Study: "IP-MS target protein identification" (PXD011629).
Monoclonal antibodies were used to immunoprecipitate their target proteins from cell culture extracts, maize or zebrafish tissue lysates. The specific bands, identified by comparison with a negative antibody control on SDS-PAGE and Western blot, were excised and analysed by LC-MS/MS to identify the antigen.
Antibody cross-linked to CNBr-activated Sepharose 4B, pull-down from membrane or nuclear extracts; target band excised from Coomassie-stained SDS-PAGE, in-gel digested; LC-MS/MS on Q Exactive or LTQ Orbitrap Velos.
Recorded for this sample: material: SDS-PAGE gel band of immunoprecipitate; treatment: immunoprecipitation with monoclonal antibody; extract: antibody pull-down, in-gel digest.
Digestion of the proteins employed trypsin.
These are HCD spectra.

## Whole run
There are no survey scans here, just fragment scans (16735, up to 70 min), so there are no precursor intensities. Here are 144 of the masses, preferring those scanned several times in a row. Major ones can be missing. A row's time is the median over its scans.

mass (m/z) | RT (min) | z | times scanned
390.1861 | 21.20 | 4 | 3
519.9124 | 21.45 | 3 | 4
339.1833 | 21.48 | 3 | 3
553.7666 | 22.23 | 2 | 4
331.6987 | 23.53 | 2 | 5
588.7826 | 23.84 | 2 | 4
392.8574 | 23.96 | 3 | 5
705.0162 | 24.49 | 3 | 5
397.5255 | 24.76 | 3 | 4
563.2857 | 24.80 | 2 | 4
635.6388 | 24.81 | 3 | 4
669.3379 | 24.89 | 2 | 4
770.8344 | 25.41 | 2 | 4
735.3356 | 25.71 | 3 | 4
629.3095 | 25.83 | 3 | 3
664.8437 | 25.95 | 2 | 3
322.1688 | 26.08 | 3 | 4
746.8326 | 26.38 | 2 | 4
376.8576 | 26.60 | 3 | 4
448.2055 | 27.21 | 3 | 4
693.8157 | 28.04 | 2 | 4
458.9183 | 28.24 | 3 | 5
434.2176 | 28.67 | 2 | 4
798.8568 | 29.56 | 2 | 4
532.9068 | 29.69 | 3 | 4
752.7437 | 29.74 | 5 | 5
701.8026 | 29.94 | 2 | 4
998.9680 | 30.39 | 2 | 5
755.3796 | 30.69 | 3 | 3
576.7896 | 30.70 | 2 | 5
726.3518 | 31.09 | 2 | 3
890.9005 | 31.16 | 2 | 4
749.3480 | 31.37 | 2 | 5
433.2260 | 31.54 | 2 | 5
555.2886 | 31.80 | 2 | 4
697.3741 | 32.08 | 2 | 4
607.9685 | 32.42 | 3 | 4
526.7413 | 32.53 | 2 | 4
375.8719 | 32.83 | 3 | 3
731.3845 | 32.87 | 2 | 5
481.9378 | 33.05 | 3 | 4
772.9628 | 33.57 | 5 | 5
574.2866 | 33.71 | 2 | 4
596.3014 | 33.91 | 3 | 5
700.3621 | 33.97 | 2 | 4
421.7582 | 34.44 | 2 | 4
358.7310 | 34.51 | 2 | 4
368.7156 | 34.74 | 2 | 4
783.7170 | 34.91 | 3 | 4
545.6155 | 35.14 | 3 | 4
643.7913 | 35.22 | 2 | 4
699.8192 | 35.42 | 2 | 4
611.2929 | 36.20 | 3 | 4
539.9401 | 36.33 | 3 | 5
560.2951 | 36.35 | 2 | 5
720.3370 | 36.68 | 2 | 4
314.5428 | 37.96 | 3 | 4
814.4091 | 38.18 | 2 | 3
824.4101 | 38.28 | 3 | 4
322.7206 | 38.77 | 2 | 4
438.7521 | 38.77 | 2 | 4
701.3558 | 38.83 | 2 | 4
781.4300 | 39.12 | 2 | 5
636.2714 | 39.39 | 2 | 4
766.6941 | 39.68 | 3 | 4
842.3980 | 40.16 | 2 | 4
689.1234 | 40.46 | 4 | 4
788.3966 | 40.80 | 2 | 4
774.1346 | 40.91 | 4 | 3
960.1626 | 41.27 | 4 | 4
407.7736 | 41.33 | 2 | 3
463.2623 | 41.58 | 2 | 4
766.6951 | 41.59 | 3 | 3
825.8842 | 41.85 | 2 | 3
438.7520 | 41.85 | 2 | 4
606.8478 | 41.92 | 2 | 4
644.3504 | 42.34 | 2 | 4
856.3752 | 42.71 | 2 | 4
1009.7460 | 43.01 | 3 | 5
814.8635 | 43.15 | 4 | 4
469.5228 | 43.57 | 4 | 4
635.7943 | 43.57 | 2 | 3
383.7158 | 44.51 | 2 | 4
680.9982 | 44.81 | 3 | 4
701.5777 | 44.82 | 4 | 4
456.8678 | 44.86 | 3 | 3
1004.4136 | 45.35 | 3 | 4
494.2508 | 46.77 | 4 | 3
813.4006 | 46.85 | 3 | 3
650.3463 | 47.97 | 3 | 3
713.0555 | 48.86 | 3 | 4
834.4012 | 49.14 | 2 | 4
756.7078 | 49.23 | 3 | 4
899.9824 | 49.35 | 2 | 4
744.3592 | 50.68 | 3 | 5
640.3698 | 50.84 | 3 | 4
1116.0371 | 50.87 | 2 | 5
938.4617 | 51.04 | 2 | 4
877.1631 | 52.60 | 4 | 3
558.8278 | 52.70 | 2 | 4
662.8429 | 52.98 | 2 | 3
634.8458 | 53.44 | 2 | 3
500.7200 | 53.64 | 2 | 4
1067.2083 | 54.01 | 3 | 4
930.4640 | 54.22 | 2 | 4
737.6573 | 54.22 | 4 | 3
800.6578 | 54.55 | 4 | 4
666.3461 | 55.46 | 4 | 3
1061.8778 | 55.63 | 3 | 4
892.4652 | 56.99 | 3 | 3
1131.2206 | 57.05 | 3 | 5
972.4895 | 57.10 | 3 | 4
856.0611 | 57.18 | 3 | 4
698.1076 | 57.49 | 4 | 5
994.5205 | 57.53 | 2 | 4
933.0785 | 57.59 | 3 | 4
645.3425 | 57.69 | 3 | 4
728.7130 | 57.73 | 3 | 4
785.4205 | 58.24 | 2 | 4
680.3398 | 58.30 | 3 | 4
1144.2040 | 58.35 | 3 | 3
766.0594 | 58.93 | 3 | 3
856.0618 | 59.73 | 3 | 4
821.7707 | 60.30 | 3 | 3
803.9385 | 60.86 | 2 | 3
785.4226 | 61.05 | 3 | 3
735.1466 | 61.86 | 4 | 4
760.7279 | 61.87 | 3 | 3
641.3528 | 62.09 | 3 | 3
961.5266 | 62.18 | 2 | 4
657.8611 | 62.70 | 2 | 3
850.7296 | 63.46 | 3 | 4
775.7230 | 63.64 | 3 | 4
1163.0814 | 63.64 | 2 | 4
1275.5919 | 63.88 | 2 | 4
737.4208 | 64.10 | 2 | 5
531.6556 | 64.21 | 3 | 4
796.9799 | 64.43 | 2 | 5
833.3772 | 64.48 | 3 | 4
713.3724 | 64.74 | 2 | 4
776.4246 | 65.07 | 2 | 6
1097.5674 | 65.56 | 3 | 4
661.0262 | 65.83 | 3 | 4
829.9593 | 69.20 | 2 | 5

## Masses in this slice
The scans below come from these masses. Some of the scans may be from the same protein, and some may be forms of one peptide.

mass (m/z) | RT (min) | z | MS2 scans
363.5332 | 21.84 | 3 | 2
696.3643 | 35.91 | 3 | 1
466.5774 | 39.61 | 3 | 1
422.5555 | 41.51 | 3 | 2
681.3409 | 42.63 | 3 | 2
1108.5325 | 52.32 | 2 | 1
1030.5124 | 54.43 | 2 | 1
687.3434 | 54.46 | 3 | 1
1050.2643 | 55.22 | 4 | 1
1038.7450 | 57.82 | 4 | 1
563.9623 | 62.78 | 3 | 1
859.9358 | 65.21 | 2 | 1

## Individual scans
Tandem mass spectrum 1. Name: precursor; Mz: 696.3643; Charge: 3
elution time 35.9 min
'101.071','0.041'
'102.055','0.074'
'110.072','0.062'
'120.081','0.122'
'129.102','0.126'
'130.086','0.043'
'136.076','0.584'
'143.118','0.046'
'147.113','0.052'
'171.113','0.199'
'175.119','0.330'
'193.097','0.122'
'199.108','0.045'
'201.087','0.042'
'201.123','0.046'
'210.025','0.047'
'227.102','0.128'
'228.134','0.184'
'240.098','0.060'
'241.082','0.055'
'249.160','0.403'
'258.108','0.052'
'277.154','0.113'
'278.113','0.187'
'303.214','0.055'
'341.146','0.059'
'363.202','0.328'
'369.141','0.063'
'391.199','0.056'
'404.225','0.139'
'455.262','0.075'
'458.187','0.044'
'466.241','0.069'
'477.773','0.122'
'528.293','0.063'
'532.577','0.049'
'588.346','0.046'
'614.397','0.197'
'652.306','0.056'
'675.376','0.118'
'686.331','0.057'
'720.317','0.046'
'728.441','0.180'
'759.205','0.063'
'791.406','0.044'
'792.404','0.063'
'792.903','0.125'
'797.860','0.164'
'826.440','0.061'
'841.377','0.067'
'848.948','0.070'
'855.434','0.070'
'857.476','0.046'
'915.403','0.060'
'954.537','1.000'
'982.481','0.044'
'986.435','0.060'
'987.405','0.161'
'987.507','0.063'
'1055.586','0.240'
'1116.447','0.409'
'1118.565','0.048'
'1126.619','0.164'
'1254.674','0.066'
Top candidate: LGGYLAEEQATPENPTIRK [0.99]
Interpreted peaks: 954.54: y8, 136.08: Imm-Y, 249.16: int(YL-CO), 363.20: a4, 1055.59: y9, 171.11: b2, 614.40: y5, 278.11: int(GGY), 228.13: b3, 728.44: y6, 1126.62: y10, 227.10: int(PE), 129.10: y1-H2O, 477.77: y8++, 277.15: int(YL), 102.06: Imm-E, 848.95: y15++, 1254.67: y11, 528.29: y9++, 792.40: y14++, 987.51: y18++, 240.10: int(EQ-H2O), 341.15: int(PEN), 391.20: b4, 303.21: y2, 147.11: y1, 258.11: int(EQ), 857.48: y7, 143.12: a2, 199.11: int(TP), 458.19: int(AEEQ), 130.09: y1-NH3, 201.09: int(AE), 101.07: Imm-Q

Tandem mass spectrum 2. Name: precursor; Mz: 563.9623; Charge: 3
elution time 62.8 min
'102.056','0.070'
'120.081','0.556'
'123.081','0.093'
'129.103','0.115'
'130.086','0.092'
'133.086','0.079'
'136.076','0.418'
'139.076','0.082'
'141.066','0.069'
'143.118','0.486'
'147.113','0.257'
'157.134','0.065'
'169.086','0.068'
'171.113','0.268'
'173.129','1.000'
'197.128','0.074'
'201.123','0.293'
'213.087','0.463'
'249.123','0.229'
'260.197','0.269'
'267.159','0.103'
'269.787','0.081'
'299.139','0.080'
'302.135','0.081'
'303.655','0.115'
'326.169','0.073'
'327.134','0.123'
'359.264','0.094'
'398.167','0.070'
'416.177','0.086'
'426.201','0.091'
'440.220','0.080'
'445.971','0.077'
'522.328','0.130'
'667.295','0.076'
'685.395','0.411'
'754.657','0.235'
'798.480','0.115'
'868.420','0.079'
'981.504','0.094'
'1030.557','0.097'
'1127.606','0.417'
Top candidate: SIFEGGATELYYVLK [0.99]
Interpreted peaks: 173.13: a2, 120.08: Imm-F, 136.08: Imm-Y, 685.40: y5, 201.12: b2, 260.20: y2, 147.11: y1, 522.33: y4, 327.13: int(YY), 798.48: y6, 129.10: y1-H2O, 359.26: y3, 130.09: y1-NH3, 426.20: int(YYV), 302.14: int(ATE), 299.14: int(YY-CO), 440.22: int(LYY), 102.06: Imm-E

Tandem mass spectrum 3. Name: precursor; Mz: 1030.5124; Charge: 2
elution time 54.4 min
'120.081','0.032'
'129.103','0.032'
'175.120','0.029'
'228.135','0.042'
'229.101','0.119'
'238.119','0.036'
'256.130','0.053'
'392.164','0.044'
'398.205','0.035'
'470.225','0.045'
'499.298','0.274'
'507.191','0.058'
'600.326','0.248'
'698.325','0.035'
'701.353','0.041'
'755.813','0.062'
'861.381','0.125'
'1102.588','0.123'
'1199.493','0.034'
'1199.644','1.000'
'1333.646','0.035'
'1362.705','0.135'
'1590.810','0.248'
Top candidate: DVGPTPMYPPTYLEPGIGR [0.90]
Interpreted peaks: 1199.64: y11, 499.30: y5, 600.33: y11++, 1590.81: y14, 1362.71: y12, 861.38: b8, 1102.59: y10, 229.10: int(PM), 256.13: int(GPT), 470.23: b5, 392.16: int(PMY), 228.14: int(GIG), 701.35: int(PPTYLE), 238.12: int(GPT-H2O), 698.33: b7, 175.12: y1

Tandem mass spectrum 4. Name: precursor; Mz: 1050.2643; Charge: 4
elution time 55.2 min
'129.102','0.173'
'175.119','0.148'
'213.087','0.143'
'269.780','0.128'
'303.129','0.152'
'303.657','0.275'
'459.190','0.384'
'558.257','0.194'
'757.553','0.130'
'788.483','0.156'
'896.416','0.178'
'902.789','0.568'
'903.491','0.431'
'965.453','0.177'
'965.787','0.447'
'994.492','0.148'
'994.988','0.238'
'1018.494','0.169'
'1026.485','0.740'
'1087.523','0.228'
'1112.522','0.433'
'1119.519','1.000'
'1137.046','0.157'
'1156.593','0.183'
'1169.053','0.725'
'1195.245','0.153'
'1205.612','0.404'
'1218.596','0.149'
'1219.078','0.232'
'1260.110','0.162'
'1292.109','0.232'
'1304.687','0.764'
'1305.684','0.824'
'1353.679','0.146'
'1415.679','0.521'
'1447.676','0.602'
Top candidate: KSPASTFALSSQVPDVM[Oxidation]VVGEPTLM[Oxidation]GGEFGDEDERLITR [0.60] / other [0.40]
Interpreted peaks: 1119.52: y20++, 1305.68: b13 13C, 1304.69: b13, 1026.49: y18++, 1169.05: y21++, 1447.68: y26++, 1415.68: b28-H2O++, 965.79: y26+++ 13C, 903.49: b9, 1205.61: b12, 459.19: int(PDVM[Oxidation]), 994.99: y18-CH4SO++ 13C, 1292.11: y23++, 1087.52: y20-CH4SO++, 558.26: int(PDVM[Oxidation]V), 965.45: y26+++, 1260.11: y23-CH4SO++, 1137.05: y21-CH4SO++, 303.13: int(SSQ), 1218.60: y22++, 175.12: y1, 994.49: y18-CH4SO++, 213.09: int(PD)

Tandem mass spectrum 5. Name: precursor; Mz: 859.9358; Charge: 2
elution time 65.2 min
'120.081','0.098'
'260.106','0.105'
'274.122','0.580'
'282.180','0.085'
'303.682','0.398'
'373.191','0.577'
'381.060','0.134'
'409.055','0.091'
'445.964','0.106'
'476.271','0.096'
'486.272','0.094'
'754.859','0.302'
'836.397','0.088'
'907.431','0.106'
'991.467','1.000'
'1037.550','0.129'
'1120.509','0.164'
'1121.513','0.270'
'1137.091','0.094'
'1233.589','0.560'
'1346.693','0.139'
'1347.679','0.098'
Top candidate: LC[Carbamidomethyl]VILEPMQELMSR [0.90]
Interpreted peaks: 991.47: y8, 274.12: b2, 373.19: b3, 1233.59: y10, 1120.51: y9, 1346.69: y11, 260.11: int(C[Carbamidomethyl]V), 486.27: b4

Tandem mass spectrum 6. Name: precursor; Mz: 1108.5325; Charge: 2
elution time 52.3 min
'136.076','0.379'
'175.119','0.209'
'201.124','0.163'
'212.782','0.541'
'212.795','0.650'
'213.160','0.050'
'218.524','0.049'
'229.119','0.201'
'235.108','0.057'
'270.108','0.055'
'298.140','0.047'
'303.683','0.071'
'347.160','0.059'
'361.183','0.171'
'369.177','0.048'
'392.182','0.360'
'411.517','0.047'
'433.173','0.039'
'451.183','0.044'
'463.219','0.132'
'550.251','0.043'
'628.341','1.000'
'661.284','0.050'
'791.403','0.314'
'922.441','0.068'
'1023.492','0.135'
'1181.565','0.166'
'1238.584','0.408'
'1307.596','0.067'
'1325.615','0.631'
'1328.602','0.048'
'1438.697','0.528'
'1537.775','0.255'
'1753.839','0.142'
Top candidate: unidentified

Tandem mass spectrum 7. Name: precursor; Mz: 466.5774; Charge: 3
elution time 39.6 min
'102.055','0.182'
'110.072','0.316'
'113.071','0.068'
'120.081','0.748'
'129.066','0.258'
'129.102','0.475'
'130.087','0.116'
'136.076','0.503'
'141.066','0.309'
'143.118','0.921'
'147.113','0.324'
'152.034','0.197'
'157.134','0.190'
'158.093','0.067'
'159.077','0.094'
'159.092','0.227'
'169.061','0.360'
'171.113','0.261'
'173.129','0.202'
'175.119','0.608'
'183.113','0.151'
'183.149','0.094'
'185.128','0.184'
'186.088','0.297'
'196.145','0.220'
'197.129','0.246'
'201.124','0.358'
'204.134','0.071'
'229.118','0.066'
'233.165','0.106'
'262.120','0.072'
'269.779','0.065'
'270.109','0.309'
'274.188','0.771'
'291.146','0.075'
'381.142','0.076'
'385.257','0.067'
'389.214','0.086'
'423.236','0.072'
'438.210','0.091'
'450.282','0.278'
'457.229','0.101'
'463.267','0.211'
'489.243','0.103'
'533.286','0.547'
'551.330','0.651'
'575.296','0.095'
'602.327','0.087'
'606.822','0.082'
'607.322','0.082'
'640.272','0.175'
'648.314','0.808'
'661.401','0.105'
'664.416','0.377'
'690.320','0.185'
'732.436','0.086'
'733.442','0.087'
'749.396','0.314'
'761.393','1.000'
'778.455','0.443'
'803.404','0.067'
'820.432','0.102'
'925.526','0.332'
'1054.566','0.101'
Top candidate: GQGTEFNLTFRK [0.99]
Interpreted peaks: 120.08: Imm-F, 551.33: y4, 129.10: y1-H2O, 778.46: y6, 664.42: y5, 169.06: b2-NH3, 925.53: y7, 147.11: y1, 186.09: b2, 450.28: y3, 463.27: y7++, 102.06: Imm-E, 130.09: y1-NH3, 1054.57: y8, 607.32: y10++ 13C, 606.82: y10++, 158.09: a2
Probable co-eluting peptide: IAFLQGER [z=2] - 175.12: y1, 185.13: b2, 489.24: y4, 602.33: y5, 749.40: y6, 820.43: y7

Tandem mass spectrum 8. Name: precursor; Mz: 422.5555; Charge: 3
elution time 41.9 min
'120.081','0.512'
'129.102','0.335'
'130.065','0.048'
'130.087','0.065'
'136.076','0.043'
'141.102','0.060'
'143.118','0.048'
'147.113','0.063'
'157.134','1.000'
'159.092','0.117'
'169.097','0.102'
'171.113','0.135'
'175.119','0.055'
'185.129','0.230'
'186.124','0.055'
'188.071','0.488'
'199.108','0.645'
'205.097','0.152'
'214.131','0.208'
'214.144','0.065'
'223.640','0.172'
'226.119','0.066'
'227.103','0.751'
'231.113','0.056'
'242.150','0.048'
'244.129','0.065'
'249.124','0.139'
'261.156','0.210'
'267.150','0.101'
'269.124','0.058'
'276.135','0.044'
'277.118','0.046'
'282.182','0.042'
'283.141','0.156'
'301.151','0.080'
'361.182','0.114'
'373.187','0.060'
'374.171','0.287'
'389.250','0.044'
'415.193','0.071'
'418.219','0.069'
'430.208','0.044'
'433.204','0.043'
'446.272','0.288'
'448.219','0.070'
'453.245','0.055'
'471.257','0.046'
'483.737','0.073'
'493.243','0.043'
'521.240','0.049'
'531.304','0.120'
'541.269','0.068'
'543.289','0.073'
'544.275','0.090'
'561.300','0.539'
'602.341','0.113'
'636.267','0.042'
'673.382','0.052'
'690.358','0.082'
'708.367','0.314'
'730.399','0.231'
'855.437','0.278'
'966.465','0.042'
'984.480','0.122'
Top candidate: IAPELYPYGSR [0.90]
Interpreted peaks: 157.13: a2, 855.44: y7, 185.13: b2, 984.48: y8, 361.18: y9+++, 483.74: y8-H2O++, 541.27: y9++, 175.12: y1, 136.08: Imm-Y, 282.18: b3, 966.47: y8-H2O

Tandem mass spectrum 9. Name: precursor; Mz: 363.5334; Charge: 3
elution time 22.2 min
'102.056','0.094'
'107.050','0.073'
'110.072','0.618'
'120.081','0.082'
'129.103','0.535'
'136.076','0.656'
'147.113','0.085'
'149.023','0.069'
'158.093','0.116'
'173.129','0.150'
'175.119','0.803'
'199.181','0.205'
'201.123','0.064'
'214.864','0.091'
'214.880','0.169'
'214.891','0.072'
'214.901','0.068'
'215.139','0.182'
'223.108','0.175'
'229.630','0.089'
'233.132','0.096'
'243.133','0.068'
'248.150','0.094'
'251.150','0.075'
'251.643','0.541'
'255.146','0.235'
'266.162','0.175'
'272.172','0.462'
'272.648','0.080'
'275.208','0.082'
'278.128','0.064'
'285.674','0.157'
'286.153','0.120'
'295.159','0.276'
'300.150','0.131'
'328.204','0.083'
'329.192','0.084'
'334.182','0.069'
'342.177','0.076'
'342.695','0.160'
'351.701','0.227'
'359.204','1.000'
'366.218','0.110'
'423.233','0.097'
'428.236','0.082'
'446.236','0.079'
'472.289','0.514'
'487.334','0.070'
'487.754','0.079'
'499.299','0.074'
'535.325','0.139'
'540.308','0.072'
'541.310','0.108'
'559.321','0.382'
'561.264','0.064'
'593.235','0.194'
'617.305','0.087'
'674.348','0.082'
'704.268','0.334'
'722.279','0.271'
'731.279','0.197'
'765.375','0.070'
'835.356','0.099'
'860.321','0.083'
Top candidate: HKTYSLSPR [0.98]
Interpreted peaks: 359.20: y3, 175.12: y1, 136.08: Imm-Y, 110.07: Imm-H, 472.29: y4, 272.17: y2, 559.32: y5, 255.15: y2-NH3, 266.16: b2, 173.13: int(SL-CO), 300.15: b5-H2O++, 158.09: y1-NH3, 541.31: y5-H2O, 248.15: b2-H2O, 617.31: b5, 342.18: y3-NH3, 201.12: int(SL)

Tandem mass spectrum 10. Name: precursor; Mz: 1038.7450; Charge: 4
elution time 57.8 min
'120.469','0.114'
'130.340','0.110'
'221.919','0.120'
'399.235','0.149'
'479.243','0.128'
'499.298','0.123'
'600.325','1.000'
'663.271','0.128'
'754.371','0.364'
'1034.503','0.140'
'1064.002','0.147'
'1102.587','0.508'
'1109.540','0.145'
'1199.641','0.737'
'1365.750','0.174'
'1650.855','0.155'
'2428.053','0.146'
Relative to scan 3, the neutral mass is about 2091.94 Da heavier. Shared peaks include that scan's y5, y10, y11 and y11++.
Top candidate: EPPN[Deamidated]GNAFPPFHPGTM[Oxidation]LDRDVGPTPMYPPTYLEPGIGR [0.50] / EPPNGN[Deamidated]AFPPFHPGTM[Oxidation]LDRDVGPTPMYPPTYLEPGIGR [0.05] / other [0.45]
Interpreted peaks for the first candidate: 600.33: y11++, 1199.64: y11, 1102.59: y10, 1034.50: p-NH3++++, 663.27: b7-H2O, 479.24: int(PPFH), 499.30: y5

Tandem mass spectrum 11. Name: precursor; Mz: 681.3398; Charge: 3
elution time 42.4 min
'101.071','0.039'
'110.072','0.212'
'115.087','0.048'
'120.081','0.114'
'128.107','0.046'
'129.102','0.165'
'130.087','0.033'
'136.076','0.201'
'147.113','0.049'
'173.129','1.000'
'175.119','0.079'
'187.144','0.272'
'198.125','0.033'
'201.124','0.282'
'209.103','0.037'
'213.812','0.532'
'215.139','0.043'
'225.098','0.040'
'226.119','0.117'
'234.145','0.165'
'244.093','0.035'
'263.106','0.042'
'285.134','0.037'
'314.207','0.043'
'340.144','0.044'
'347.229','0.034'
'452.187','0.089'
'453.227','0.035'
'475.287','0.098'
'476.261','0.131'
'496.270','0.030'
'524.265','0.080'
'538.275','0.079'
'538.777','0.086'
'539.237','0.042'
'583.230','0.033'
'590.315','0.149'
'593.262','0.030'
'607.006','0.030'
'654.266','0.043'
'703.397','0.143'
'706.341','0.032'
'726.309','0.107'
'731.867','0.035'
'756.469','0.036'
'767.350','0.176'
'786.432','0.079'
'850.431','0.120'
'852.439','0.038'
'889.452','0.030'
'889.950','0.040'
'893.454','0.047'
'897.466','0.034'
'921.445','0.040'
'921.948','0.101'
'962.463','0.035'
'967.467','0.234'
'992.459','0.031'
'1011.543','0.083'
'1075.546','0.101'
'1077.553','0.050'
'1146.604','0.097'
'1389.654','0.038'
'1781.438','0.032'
Top candidate: SILAMHAQDPQM[Oxidation]LDQLSK [0.99]
Interpreted peaks: 173.13: a2, 201.12: b2, 967.47: b9, 110.07: Imm-H, 129.10: y1-H2O, 234.15: y2, 590.32: y5, 703.40: y6, 850.43: y7, 226.12: int(PQ), 1075.55: y9, 475.29: y4, 452.19: int(HAQD), 538.78: y9++ 13C, 1011.54: y9-CH4SO, 786.43: y7-CH4SO, 538.28: y9++, 147.11: y1, 340.14: int(AMH), 314.21: b3, 921.45: y16++, 889.95: y16-CH4SO++ 13C, 101.07: Imm-Q, 852.44: b8, 209.10: int(HA), 244.09: int(QD), 453.23: int(LAMH), 347.23: y3, 198.13: int(PQ-CO), 130.09: y1-NH3, 889.45: y16-CH4SO++

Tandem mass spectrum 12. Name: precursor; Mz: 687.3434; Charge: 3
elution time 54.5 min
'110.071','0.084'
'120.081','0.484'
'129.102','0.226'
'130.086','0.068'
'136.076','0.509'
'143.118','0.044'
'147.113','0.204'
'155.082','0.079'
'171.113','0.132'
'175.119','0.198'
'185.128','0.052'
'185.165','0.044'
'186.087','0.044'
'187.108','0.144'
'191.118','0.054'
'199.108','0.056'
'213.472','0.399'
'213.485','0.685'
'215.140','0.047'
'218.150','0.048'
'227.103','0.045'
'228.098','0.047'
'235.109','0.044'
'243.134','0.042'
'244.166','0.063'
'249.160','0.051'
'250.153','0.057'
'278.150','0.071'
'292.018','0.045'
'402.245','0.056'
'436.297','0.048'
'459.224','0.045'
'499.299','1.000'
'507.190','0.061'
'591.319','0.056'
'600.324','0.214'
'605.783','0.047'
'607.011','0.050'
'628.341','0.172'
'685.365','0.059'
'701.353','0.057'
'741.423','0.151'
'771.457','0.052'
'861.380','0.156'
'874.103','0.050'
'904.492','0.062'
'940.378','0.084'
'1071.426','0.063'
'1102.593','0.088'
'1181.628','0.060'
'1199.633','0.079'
Same neutral mass as scan 3, at another charge and at about the same time. Recurring here: that scan's b8, y1, y5, y10, y11 and y11++.
Top candidate: DVGPTPMYPPTYLEPGIGR [0.90]
Interpreted peaks: 499.30: y5, 136.08: Imm-Y, 600.32: y11++, 175.12: y1, 628.34: y6, 861.38: b8, 741.42: y7, 187.11: a2, 171.11: int(GI), 1102.59: y10, 1199.63: y11, 155.08: int(GP), 904.49: y8, 1181.63: y11-H2O, 250.15: y5++, 701.35: int(PPTYLE), 199.11: int(PT), 591.32: y11-H2O++, 402.25: y4, 215.14: int(LE-CO), 459.22: int(YPPT), 227.10: int(EP), 143.12: int(GI-CO), 243.13: int(LE)

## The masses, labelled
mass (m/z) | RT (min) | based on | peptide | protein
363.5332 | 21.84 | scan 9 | HKTYSLSPR | LDB1 (or a close relative)
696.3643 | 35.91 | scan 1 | LGGYLAEEQATPENPTIRK | DNAJC13
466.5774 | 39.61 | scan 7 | GQGTEFNLTFRK | DNAJC13
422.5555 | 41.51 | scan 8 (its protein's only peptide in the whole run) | IAPELYPYGSR | Glucose-6-phosphate 1-dehydrogenase (A0A1D6J424) (rests on one peptide)
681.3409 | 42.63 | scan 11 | SILAMHAQDPQM[Oxidation]LDQLSK | LDB1 (or a close relative)
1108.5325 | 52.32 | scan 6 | unknown | -
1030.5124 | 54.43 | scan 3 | DVGPTPMYPPTYLEPGIGR | LDB1
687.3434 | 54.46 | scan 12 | DVGPTPMYPPTYLEPGIGR | LDB1
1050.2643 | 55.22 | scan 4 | KSPASTFALSSQVPDVM[Oxidation]VVGEPTLM[Oxidation]GGEFGDEDERLITR (uncertain) | LDB1, if the peptide is right
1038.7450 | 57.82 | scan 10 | EPPN[Deamidated]GNAFPPFHPGTM[Oxidation]LDRDVGPTPMYPPTYLEPGIGR (uncertain) | LDB1, if the peptide is right
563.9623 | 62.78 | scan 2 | SIFEGGATELYYVLK | LDB1
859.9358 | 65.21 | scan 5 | LC[Carbamidomethyl]VILEPMQELMSR | LDB1 (or a close relative)

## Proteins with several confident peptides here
- Scans 1 and 7: 2 peptides of DnaJ homolog subfamily C member 13 (DNAJC13, O75165, Homo sapiens). These scans cover residues 63-74 and 1589-1607 of its 2243 residues.
- Scans 2, 3, 5, 9, 11 and 12: 5 peptides of LIM domain-binding protein 1 (LDB1, Q86U70, Homo sapiens). These scans cover residues 41-59, 130-144, 211-228 and 245-267 of its 411 residues. 3 of the peptides could also come from a close relative. Scans 4 and 10 may belong here too.